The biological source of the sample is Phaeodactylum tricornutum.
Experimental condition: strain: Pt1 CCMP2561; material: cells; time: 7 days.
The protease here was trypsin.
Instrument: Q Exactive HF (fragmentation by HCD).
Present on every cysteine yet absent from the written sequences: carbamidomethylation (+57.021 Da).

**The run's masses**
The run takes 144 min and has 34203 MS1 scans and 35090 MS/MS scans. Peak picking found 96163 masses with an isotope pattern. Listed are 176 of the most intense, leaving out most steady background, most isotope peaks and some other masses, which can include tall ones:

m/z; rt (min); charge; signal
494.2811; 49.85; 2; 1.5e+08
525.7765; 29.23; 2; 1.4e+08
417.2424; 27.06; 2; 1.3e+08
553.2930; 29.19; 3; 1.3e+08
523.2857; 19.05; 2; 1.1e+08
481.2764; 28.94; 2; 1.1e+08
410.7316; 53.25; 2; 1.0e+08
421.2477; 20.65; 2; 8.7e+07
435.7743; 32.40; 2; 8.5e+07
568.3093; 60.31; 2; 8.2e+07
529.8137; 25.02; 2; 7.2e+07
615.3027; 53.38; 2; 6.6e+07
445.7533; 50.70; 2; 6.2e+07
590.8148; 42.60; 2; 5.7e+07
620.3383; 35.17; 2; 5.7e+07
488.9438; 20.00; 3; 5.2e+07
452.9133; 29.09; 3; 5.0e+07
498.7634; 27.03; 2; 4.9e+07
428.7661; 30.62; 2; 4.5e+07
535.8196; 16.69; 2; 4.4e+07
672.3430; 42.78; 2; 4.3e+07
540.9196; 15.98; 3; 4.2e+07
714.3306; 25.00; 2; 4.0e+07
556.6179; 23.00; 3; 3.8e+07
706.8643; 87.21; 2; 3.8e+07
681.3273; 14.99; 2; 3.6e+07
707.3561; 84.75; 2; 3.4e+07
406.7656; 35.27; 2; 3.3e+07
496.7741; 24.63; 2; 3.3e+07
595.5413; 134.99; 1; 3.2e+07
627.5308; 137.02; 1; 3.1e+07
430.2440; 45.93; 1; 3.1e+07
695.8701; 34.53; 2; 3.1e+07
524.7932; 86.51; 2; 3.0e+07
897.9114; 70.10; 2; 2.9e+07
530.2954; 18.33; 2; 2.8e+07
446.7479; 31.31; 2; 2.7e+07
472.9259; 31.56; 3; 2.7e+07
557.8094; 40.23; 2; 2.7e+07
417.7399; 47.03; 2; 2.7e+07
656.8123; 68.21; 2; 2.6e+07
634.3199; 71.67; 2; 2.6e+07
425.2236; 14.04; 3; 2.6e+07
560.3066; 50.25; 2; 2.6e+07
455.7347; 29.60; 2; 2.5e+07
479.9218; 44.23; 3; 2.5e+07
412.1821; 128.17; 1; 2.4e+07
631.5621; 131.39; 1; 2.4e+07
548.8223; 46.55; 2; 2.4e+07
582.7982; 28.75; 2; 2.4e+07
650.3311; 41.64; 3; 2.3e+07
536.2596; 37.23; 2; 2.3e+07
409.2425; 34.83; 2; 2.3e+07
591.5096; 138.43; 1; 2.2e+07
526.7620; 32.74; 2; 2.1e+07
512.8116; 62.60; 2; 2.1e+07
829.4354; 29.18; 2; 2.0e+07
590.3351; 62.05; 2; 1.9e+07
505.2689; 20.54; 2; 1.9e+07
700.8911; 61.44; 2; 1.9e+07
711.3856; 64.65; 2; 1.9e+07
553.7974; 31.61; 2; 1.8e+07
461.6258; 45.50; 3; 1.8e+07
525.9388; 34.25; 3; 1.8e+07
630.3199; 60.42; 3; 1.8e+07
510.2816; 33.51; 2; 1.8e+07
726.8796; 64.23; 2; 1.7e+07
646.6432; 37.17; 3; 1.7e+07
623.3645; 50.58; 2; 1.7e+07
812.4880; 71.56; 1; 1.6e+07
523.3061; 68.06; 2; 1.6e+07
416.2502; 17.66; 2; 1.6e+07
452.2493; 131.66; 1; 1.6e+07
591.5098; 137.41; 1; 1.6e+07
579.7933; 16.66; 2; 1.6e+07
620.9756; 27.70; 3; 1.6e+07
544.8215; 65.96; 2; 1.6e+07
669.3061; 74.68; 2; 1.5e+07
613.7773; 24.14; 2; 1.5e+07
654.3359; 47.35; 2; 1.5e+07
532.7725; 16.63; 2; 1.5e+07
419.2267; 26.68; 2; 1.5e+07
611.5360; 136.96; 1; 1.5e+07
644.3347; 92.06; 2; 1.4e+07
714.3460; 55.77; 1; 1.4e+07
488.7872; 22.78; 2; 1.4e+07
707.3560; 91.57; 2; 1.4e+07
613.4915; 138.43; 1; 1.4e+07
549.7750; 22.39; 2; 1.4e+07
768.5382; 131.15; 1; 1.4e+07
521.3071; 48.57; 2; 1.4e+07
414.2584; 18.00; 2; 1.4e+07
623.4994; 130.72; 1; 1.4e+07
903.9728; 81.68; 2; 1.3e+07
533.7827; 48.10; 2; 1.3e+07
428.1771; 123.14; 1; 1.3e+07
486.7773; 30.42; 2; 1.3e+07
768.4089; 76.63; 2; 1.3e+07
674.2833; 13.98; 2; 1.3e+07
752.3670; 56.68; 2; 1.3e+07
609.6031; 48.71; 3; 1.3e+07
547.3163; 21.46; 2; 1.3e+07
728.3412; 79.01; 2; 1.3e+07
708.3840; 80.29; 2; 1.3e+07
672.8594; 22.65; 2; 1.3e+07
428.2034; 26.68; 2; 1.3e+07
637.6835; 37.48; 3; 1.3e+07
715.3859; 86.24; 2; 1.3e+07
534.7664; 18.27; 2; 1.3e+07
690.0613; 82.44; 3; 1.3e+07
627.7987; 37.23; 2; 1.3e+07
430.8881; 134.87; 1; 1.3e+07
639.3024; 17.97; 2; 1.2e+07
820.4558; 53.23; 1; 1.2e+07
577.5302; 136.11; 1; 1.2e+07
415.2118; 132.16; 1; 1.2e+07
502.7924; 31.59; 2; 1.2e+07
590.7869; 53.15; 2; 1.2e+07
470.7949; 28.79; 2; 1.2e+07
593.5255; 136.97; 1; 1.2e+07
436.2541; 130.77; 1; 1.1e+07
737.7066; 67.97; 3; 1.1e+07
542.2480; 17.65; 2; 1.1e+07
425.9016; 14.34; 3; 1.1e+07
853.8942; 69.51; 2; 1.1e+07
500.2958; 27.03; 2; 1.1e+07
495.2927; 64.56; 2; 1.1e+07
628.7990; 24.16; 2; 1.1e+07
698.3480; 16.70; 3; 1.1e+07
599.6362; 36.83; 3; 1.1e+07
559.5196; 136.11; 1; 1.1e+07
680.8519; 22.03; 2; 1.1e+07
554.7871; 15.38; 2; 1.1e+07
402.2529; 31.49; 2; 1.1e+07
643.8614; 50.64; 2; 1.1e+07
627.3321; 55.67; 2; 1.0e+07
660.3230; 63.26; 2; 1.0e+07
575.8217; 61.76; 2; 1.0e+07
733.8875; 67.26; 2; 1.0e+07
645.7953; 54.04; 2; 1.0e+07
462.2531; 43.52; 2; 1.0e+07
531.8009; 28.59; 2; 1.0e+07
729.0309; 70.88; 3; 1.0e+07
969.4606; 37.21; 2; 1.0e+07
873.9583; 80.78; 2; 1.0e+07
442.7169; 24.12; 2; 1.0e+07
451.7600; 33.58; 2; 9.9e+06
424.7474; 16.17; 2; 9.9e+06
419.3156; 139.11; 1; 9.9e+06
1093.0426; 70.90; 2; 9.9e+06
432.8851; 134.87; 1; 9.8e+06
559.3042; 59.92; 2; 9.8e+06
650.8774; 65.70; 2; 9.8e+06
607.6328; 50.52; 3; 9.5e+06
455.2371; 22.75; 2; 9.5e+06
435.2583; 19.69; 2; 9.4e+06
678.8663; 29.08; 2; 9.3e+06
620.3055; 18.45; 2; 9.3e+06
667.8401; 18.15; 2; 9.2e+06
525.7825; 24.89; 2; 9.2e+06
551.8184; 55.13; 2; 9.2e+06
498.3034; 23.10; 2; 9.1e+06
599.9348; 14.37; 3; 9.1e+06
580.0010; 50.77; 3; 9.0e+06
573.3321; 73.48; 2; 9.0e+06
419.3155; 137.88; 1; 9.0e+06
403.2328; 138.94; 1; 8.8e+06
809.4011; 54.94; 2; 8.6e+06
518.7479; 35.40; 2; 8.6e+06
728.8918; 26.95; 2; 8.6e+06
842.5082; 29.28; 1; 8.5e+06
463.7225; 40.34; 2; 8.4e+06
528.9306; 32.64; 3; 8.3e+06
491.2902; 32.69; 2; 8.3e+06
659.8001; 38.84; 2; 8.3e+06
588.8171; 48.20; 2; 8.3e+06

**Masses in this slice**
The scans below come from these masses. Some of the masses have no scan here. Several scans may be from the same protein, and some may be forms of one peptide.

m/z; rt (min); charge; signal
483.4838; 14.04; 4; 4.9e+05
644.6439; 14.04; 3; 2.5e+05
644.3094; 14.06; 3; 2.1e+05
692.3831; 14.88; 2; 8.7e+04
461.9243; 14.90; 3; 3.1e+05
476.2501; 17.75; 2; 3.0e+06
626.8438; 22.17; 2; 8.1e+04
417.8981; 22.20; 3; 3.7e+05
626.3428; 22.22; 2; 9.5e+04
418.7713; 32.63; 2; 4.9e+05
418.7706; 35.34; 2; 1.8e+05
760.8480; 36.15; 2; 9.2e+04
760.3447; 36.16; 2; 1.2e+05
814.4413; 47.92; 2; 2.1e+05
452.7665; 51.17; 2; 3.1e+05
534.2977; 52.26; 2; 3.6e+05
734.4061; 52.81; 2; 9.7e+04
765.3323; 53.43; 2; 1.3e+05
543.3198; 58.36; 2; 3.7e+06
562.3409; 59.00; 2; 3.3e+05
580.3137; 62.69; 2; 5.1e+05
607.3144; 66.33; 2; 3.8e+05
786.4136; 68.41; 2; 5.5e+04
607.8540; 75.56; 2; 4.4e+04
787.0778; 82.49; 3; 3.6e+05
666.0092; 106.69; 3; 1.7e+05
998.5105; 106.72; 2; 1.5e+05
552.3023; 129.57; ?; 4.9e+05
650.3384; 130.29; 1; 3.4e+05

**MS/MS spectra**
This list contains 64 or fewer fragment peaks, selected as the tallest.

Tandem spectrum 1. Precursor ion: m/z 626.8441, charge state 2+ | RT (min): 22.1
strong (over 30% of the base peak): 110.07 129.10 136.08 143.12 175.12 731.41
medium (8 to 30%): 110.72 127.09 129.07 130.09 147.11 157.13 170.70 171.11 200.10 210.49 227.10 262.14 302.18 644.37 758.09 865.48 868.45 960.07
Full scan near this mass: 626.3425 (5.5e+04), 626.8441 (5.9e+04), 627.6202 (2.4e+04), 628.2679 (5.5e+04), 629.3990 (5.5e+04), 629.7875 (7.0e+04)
Best hit: GAAALHSAGIEVR via the M+1 peak 99%
Protein: CMP/dCMP-type deaminase domain-containing protein (PHATRDRAFT_46623, B7G1W7)
Marked peaks: 110.07: immonium H, 175.12: y1, 731.41: y7, 200.10: b3, 868.45: y8, 129.07: b2, 644.37: y6

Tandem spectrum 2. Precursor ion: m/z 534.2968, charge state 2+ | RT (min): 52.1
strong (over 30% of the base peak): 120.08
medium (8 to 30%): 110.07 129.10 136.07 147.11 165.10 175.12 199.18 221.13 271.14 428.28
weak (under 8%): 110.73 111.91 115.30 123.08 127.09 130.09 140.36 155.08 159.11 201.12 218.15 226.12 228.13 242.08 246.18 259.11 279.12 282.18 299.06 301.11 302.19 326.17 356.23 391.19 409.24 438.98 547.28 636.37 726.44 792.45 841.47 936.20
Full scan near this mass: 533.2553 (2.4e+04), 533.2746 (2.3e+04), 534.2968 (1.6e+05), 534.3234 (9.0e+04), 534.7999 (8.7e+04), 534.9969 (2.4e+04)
Best hit: FQGVNLYVK 99%
Protein: Polyadenylate-binding protein (PHATRDRAFT_23959, B7GDQ3)
Marked peaks: 120.08: immonium F, 136.07: immonium Y, 129.10: y1-H2O, 147.11: y1, 271.14: internal-GVN, 130.09: y1-NH3, 409.24: y3, 259.11: b2-NH3, 246.18: y2, 391.19: internal-NLY, 228.13: internal-NL, 636.37: y5

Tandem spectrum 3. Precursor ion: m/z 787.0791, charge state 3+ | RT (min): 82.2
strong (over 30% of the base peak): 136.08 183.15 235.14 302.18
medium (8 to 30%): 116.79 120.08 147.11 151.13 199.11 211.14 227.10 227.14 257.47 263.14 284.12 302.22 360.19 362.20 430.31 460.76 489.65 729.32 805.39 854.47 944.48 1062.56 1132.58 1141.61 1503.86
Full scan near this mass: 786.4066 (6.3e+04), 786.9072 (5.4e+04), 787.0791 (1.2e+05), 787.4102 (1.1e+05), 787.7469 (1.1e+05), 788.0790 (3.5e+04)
Best hit: VYPLPEGYEGLTSVTAHDALVK 90%
Protein: Protein fucoxanthin chlorophyll a/c protein (Lhcr4, B7FQE1)
Marked peaks: 136.08: immonium Y, 235.14: a2, 263.14: b2, 284.12: internal-PEG, 854.47: y8, 1141.61: y11, 147.11: y1, 360.19: b3, 430.31: y4

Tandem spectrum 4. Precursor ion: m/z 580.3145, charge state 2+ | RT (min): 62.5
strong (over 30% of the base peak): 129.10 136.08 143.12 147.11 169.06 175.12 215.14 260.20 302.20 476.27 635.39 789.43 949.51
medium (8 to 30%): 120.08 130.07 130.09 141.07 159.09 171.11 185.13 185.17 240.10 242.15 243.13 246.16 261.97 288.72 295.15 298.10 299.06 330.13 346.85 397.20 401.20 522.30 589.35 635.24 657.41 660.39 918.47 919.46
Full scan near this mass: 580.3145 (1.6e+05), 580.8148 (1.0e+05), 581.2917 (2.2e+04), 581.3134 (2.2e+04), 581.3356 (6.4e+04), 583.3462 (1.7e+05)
Best hit: AGIEEAITDLK 99%
Protein: Histone linker H1 (H1, B7FX66)
Marked peaks: 129.10: y1-H2O, 476.27: y4, 260.20: y2, 789.43: y7, 147.11: y1, 918.47: y8, 660.39: y6, 242.15: b3, 330.13: internal-EEA, 130.09: y1-NH3, 589.35: y5, 401.20: internal-AITD

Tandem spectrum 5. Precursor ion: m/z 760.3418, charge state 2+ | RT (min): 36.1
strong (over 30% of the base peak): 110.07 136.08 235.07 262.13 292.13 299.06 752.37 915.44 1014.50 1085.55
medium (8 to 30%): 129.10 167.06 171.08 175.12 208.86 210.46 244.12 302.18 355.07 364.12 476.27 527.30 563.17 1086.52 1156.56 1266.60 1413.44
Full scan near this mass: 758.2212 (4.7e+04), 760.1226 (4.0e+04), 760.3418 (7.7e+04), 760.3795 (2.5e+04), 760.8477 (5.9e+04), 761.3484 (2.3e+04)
Best hit: M(ox)SEAAVYFGANTSR 90%
Protein: Letm1 RBD domain-containing protein (PHATRDRAFT_47193, B7G2T6)
Marked peaks: 915.44: y8, 136.08: immonium Y, 1014.50: y9, 1085.55: y10, 752.37: y7, 235.07: b2, 171.08: b2-CH4SO, 364.12: b3, 1156.56: y11, 175.12: y1

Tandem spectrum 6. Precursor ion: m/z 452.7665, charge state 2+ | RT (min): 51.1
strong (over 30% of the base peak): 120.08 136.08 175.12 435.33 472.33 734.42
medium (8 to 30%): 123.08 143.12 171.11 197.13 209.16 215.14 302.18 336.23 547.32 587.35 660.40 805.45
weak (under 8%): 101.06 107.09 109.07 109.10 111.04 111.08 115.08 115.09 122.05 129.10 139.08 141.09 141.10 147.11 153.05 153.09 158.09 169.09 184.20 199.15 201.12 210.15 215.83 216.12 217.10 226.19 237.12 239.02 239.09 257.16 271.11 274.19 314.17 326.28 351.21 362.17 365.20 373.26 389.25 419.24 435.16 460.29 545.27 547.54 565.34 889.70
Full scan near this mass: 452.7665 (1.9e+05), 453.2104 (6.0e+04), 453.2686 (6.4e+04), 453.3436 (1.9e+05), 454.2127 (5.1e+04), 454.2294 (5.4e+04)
Best hit: VAFDVVVR 99%
Protein: PDZ domain-containing protein (PHATRDRAFT_42501, B7FRI1)
Marked peaks: 120.08: immonium F, 175.12: y1, 472.33: y4, 734.42: y6, 143.12: a2, 587.35: y5, 805.45: y7, 171.11: b2, 373.26: y3, 158.09: y1-NH3, 274.19: y2, 257.16: y2-NH3, 362.17: internal-FDV, 314.17: internal-DVV

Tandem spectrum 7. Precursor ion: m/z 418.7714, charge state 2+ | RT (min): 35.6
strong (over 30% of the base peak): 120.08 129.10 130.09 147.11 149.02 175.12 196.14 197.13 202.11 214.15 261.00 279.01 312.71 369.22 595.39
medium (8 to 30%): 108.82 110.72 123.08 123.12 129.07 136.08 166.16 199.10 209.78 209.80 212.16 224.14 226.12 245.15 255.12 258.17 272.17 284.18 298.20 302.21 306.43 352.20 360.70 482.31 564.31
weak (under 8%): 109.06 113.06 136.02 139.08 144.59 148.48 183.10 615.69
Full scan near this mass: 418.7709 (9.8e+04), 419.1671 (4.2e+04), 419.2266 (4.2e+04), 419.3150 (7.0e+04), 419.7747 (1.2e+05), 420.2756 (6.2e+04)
Best hit: QIIIPPR 99%
Protein: peptidylprolyl isomerase (PHATRDRAFT_19690, B7FWT8)
Marked peaks: 369.22: y3, 175.12: y1, 595.39: y5, 214.15: a2, 224.14: b2-H2O, 298.20: y5(2+), 352.20: y3-NH3, 272.17: y2, 482.31: y4

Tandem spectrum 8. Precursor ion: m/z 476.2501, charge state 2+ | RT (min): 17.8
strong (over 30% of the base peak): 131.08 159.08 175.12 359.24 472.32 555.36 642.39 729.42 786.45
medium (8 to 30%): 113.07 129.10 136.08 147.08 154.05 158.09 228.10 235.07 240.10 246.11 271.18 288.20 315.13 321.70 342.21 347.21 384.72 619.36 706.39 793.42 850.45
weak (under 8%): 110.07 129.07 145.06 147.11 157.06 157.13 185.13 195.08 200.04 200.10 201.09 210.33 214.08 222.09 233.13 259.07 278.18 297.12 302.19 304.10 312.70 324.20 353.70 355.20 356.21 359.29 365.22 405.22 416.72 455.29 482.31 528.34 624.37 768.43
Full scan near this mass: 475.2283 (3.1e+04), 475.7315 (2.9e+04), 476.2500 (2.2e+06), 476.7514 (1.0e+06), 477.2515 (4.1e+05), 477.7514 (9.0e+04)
Best hit: TGSSM(ox)IAIR 99%
Protein: Histone linker H1 (H1, B7FX66)
Marked peaks: 472.32: y4, 159.08: b2, 359.24: y3, 175.12: y1, 642.39: y6-CH4SO, 729.42: y7-CH4SO, 131.08: a2, 786.45: y8-CH4SO, 555.36: y5-CH4SO, 706.39: y6, 288.20: y2, 619.36: y5, 793.42: y7, 228.10: b3-H2O, 850.45: y8, 246.11: b3, 271.18: y2-NH3, 321.70: y6-CH4SO(2+), 342.21: y3-NH3, 158.09: y1-NH3, 235.07: internal-SM(ox), 315.13: b4-H2O, 416.72: y8-H2O(2+), 145.06: internal-GS, 157.13: internal-IA-CO, 185.13: internal-IA, 455.29: y4-NH3, 353.70: y6(2+)

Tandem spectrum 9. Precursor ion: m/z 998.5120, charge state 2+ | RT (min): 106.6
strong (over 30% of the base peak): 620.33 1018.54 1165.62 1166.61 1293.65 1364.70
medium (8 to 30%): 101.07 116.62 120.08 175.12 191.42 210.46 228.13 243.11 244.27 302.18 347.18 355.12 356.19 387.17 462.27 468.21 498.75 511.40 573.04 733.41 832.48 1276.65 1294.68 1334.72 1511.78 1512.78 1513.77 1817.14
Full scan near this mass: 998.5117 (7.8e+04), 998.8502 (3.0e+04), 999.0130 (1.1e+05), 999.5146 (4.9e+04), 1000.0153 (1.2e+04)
Best hit: LNQEFAQFGEVLSATVSR 99%
Protein: Polyadenylate-binding protein (PHATRDRAFT_23959, B7GDQ3)
Marked peaks: 1165.62: y11, 1018.54: y10, 1364.70: y13, 1293.65: y12, 620.33: y6, 101.07: immonium Q, 243.11: internal-NQ, 228.13: b2, 1512.78: y14 M+1, 733.41: y7, 1276.65: y12-NH3, 462.27: y4, 832.48: y8, 120.08: immonium F, 1511.78: y14, 356.19: b3, 468.21: b4-NH3, 175.12: y1

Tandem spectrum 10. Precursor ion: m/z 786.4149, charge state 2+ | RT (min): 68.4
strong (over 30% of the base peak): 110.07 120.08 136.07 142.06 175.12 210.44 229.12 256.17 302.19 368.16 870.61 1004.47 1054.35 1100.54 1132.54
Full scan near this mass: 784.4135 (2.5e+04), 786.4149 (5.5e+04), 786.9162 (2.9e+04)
Best hit: AALALQANELELCR 90%
Protein: Signal recognition particle subunit SRP72 (PHATRDRAFT_48508, B7G7I1)
Marked peaks: 256.17: b3, 175.12: y1, 1132.54: y9, 1004.47: y8

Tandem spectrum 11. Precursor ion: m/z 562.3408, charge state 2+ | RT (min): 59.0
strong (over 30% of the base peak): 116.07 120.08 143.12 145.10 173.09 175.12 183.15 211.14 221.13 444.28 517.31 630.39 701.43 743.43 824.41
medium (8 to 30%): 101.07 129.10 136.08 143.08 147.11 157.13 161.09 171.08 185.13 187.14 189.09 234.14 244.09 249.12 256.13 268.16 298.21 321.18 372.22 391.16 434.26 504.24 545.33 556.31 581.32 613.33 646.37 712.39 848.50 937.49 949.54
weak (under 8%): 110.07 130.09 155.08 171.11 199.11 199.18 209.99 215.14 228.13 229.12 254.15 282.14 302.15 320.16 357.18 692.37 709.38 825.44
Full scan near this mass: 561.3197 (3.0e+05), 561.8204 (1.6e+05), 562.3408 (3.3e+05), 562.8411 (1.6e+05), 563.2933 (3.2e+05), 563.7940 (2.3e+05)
Best hit: GLPLPTTPSIK 99%
Protein: Uncharacterized protein (PHATRDRAFT_50435, B7GE42)
Marked peaks: 743.43: y7, 444.28: y4, 143.12: a2, 147.11: y1, 129.10: y1-H2O, 372.22: y7(2+), 268.16: b3, 646.37: y6, 545.33: y5, 130.09: y1-NH3, 171.11: b2

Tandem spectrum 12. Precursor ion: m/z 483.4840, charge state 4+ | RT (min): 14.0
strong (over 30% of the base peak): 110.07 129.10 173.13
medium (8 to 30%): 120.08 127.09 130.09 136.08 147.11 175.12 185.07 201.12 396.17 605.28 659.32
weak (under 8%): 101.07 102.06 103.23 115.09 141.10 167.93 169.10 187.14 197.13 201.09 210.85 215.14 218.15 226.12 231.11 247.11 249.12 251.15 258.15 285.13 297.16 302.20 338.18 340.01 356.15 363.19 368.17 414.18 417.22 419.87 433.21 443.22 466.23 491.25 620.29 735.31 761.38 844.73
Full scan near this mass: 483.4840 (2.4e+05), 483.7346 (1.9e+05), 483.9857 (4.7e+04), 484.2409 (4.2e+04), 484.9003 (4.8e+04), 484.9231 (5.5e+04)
Best hit: SLEFHPDKNKDEGASEK 90%
Protein: J domain-containing protein (PHATRDRAFT_18036, B7FRV0)
Marked peaks: 173.13: a2, 110.07: immonium H, 129.10: y1-H2O, 147.11: y1, 130.09: y1-NH3, 659.32: y12(2+), 120.08: immonium F, 396.17: internal-EFH-H2O, 201.12: b2, 620.29: y6, 414.18: internal-EFH, 285.13: internal-FH, 258.15: y2-H2O, 491.25: y5, 102.06: immonium E, 363.19: y3

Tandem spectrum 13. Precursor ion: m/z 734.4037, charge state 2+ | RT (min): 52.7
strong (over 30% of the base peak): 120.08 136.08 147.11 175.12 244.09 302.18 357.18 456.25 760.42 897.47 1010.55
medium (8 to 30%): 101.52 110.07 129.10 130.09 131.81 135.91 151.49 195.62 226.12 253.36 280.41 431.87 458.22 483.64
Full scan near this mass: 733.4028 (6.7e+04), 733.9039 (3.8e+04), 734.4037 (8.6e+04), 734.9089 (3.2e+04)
Best hit: DAGIVLHSVEGGALK via the M+2 peak 90%
Protein: SOUL heme-binding protein (PHATRDRAFT_49656, B7GBC7)
Marked peaks: 244.09: b3, 357.18: b4, 147.11: y1, 897.47: y9, 760.42: y8, 456.25: b5, 1010.55: y10, 130.09: y1-NH3, 129.10: y1-H2O, 110.07: immonium H

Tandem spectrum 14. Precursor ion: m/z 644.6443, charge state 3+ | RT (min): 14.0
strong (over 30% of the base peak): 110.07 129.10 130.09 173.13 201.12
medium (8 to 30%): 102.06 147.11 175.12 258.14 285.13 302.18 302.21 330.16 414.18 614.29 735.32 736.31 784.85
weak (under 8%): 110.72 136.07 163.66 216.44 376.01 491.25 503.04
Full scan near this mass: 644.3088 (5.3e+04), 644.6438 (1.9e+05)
Best hit: SLEFHPDKNKDEGASEK via the M+1 peak 90%
Protein: J domain-containing protein (PHATRDRAFT_18036, B7FRV0)
Marked peaks: 173.13: a2, 110.07: immonium H, 129.10: y1-H2O, 201.12: b2, 130.09: y1-NH3, 302.18: a3, 258.14: y2-H2O, 330.16: b3, 614.29: b5, 147.11: y1, 102.06: immonium E, 735.32: y7, 414.18: internal-EFH, 491.25: y5

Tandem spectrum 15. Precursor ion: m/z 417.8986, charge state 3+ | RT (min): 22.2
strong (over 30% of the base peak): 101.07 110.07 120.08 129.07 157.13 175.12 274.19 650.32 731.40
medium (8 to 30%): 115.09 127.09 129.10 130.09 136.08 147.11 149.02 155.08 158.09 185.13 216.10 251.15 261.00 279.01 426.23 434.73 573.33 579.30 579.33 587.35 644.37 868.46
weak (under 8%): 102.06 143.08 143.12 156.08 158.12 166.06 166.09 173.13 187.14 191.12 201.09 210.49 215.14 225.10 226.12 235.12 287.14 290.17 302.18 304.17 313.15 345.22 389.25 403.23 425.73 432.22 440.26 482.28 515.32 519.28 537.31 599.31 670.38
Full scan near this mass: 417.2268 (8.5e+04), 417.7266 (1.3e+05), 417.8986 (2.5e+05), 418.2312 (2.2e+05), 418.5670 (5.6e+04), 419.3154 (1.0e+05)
Best hit: GAAALHSAGIEVR 99%
Protein: CMP/dCMP-type deaminase domain-containing protein (PHATRDRAFT_46623, B7G1W7)
Marked peaks: 110.07: immonium H, 731.40: y7, 175.12: y1, 101.07: a2, 129.07: b2, 274.19: y2, 644.37: y6, 158.09: y1-NH3, 868.46: y8, 434.73: y8(2+), 573.33: y5, 216.10: internal-SAG, 425.73: y8-H2O(2+), 102.06: immonium E, 403.23: y3

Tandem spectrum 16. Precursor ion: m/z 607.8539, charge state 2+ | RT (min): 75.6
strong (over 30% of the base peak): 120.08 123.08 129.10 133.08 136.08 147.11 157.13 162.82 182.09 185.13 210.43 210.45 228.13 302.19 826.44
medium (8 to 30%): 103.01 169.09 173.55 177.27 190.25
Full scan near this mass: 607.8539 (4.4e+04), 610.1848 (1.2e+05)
Best hit: unknown

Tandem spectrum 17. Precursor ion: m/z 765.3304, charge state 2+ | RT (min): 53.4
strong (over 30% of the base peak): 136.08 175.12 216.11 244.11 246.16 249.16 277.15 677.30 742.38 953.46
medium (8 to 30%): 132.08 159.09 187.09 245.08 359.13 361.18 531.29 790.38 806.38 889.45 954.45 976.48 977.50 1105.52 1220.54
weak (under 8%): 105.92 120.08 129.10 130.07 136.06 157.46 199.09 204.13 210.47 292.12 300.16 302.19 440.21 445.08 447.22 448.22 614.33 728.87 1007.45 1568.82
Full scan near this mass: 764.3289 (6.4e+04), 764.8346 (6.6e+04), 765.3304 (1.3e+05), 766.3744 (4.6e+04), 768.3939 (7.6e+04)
Best hit: GWDESFGAM(ox)AVGER via the M+2 peak 99%
Protein: peptidylprolyl isomerase (PHATRDRAFT_19690, B7FWT8)
Marked peaks: 953.46: y9, 742.38: y8-CH4SO, 175.12: y1, 244.11: b2, 216.11: a2, 889.45: y9-CH4SO, 976.48: y10-CH4SO, 1220.54: y12-CH4SO, 806.38: y8, 361.18: y3, 159.09: immonium W, 359.13: b3, 1105.52: y11-CH4SO, 531.29: y5, 614.33: y6-CH4SO, 120.08: immonium F

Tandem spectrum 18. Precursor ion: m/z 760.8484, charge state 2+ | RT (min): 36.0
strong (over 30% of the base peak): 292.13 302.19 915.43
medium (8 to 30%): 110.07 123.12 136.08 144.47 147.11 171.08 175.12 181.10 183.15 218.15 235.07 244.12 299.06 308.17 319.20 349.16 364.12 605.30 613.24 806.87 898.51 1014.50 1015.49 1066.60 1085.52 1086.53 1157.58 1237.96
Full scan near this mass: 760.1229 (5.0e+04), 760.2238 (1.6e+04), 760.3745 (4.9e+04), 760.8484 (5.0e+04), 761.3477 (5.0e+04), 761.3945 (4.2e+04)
Best hit: M(ox)SEAAVYFGANTSR via the M+1 peak 99%
Protein: Letm1 RBD domain-containing protein (PHATRDRAFT_47193, B7G2T6)
Marked peaks: 915.43: y8, 1015.49: y9 M+1, 1014.50: y9, 605.30: y6, 235.07: b2, 364.12: b3, 1086.53: y10 M+1, 136.08: immonium Y, 171.08: b2-CH4SO, 1085.52: y10, 175.12: y1

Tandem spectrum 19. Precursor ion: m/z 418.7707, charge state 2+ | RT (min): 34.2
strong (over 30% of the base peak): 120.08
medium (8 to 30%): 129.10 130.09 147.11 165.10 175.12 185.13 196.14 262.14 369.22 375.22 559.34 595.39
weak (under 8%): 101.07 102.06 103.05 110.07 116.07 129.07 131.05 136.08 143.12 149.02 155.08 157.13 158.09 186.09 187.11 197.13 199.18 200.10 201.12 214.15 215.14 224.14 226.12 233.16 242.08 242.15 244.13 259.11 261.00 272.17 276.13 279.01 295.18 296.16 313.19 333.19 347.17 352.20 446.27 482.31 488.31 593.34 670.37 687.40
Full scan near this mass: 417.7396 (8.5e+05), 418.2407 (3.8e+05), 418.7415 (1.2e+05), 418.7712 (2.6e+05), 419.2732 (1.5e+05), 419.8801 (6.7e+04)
Same precursor as scan 7. The peaks in common include scan 7's y1, y2, y3, y4 and y5.
Best hit: QIIIPPR 90%
Protein: peptidylprolyl isomerase (PHATRDRAFT_19690, B7FWT8)
Marked peaks: 369.22: y3, 175.12: y1, 595.39: y5, 482.31: y4, 214.15: a2, 352.20: y3-NH3, 224.14: b2-H2O, 272.17: y2, 158.09: y1-NH3, 242.15: b2, 101.07: a1
Likely also present: FQALLDK (2+), giving 147.11: y1, 262.14: y2, 276.13: b2, 347.17: b3, 375.22: y3, 488.31: y4, 559.34: y5, 687.40: y6

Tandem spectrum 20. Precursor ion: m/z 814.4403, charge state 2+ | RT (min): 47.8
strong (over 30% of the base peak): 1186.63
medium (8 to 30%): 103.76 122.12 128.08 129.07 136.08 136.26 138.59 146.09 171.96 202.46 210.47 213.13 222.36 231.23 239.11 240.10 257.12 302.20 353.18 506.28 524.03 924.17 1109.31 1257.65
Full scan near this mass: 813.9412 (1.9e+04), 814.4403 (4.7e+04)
Best hit: QQLAPGFVQQVQQR via the M+1 peak 60%
Protein: J domain-containing protein (PHATRDRAFT_18036, B7FRV0), if the peptide is right
Marked peaks: 1186.63: y10, 353.18: b3-NH3, 239.11: b2-H2O, 257.12: b2, 240.10: b2-NH3, 1257.65: y11

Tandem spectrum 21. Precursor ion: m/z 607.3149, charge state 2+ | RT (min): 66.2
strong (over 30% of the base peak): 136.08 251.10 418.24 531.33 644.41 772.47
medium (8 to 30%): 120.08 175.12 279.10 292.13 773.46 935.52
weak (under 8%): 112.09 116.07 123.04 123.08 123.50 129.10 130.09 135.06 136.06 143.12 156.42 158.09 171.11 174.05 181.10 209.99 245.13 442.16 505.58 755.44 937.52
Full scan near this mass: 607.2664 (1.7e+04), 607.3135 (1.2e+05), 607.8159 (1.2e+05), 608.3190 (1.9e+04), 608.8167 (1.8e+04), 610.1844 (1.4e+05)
Best hit: DYYQILGVSR 99%
Protein: J domain-containing protein (PHATRDRAFT_18036, B7FRV0)
Marked peaks: 136.08: immonium Y, 251.10: a2, 531.33: y5, 644.41: y6, 418.24: y4, 772.47: y7, 279.10: b2, 175.12: y1, 292.13: internal-YQ, 935.52: y8, 245.13: y2-NH3, 755.44: y7-NH3, 143.12: internal-LG-CO, 112.09: immonium R-NH3, 171.11: internal-LG, 442.16: b3, 158.09: y1-NH3

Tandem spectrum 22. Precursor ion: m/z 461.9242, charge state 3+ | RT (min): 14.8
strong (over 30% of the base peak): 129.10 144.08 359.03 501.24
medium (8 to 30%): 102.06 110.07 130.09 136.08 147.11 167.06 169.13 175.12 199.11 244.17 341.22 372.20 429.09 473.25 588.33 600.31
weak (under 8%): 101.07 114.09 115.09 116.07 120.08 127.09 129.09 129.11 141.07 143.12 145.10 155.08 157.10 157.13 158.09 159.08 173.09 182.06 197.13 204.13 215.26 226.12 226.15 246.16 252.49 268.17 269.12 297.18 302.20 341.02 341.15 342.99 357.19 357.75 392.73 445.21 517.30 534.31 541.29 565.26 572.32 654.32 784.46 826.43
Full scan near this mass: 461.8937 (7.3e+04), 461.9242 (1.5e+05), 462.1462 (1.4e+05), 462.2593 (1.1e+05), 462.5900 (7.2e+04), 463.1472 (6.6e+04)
Best hit: RSQEVPVATATPK 99%
Protein: Uncharacterized protein (PHATRDRAFT_50435, B7GE42)
Marked peaks: 129.10: y1-H2O, 501.24: b4, 244.17: y2, 147.11: y1, 130.09: y1-NH3, 600.31: b5, 588.33: y6, 372.20: b3, 473.25: a4, 102.06: immonium E, 784.46: y8, 392.73: y8(2+), 101.07: immonium Q, 268.17: internal-PVA, 226.15: y2-H2O, 517.30: y5, 129.11: a1

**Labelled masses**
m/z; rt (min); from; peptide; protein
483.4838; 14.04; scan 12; SLEFHPDKNKDEGASEK; J domain-containing protein (B7FRV0)
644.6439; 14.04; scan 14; SLEFHPDKNKDEGASEK via the M+1 peak; J domain-containing protein (B7FRV0)
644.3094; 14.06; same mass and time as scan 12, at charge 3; SLEFHPDKNKDEGASEK; J domain-containing protein (B7FRV0)
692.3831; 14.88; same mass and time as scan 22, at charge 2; RSQEVPVATATPK; Uncharacterized protein (B7GE42)
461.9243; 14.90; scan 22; RSQEVPVATATPK; Uncharacterized protein (B7GE42)
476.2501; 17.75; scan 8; TGSSM(ox)IAIR; Histone linker H1 (B7FX66)
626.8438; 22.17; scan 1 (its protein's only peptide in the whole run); GAAALHSAGIEVR via the M+1 peak; CMP/dCMP-type deaminase domain-containing protein (B7G1W7) (rests on one peptide)
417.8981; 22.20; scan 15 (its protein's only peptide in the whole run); GAAALHSAGIEVR; CMP/dCMP-type deaminase domain-containing protein (B7G1W7) (rests on one peptide)
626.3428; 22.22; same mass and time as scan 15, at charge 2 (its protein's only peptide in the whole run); GAAALHSAGIEVR; CMP/dCMP-type deaminase domain-containing protein (B7G1W7) (rests on one peptide)
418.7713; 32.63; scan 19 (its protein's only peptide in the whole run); QIIIPPR; peptidylprolyl isomerase (B7FWT8) (rests on one peptide)
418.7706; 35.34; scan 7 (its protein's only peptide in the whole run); QIIIPPR; peptidylprolyl isomerase (B7FWT8) (rests on one peptide)
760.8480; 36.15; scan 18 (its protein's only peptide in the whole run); M(ox)SEAAVYFGANTSR via the M+1 peak; Letm1 RBD domain-containing protein (B7G2T6) (rests on one peptide)
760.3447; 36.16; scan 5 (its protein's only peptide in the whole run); M(ox)SEAAVYFGANTSR; Letm1 RBD domain-containing protein (B7G2T6) (rests on one peptide)
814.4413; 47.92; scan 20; QQLAPGFVQQVQQR via the M+1 peak (uncertain); J domain-containing protein (B7FRV0), if the peptide is right
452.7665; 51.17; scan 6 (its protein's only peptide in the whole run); VAFDVVVR; PDZ domain-containing protein (B7FRI1) (rests on one peptide)
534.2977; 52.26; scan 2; FQGVNLYVK; Polyadenylate-binding protein (B7GDQ3)
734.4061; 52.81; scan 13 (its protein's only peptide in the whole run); DAGIVLHSVEGGALK via the M+2 peak; SOUL heme-binding protein (B7GBC7) (rests on one peptide)
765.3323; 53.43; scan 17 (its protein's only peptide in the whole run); GWDESFGAM(ox)AVGER via the M+2 peak; peptidylprolyl isomerase (B7FWT8) (rests on one peptide)
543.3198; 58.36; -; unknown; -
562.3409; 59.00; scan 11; GLPLPTTPSIK; Uncharacterized protein (B7GE42)
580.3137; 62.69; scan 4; AGIEEAITDLK; Histone linker H1 (B7FX66)
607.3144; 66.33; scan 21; DYYQILGVSR; J domain-containing protein (B7FRV0)
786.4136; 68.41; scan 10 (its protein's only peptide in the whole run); AALALQANELELCR; Signal recognition particle subunit SRP72 (B7G7I1) (rests on one peptide)
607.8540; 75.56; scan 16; unknown; -
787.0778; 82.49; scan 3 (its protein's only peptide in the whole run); VYPLPEGYEGLTSVTAHDALVK; Lhcr4 (rests on one peptide)
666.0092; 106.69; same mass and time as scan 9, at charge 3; LNQEFAQFGEVLSATVSR; Polyadenylate-binding protein (B7GDQ3)
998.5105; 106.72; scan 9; LNQEFAQFGEVLSATVSR; Polyadenylate-binding protein (B7GDQ3)
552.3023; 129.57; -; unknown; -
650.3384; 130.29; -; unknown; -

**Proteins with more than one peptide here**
- Scans 2 and 9: 2 peptides of Polyadenylate-binding protein (PHATRDRAFT_23959, B7GDQ3). These scans cover residues 232-249 and 324-332 of its 605 residues.
- Scans 4 and 8: 2 peptides of Histone linker H1 (H1, B7FX66). These scans cover residues 54-64 and 67-75 of its 229 residues.
- Scans 7, 17 and 19: 2 peptides of peptidylprolyl isomerase (PHATRDRAFT_19690, B7FWT8). These scans cover residues 124-137 and 139-145 of its 173 residues.
- Scans 11 and 22: 2 peptides of Uncharacterized protein (PHATRDRAFT_50435, B7GE42). These scans cover residues 169-181 and 464-474 of its 527 residues.
- Scans 12, 14 and 21: 2 peptides of J domain-containing protein (PHATRDRAFT_18036, B7FRV0). These scans cover residues 40-49 and 64-80 of its 385 residues. Scan 20 may belong here too.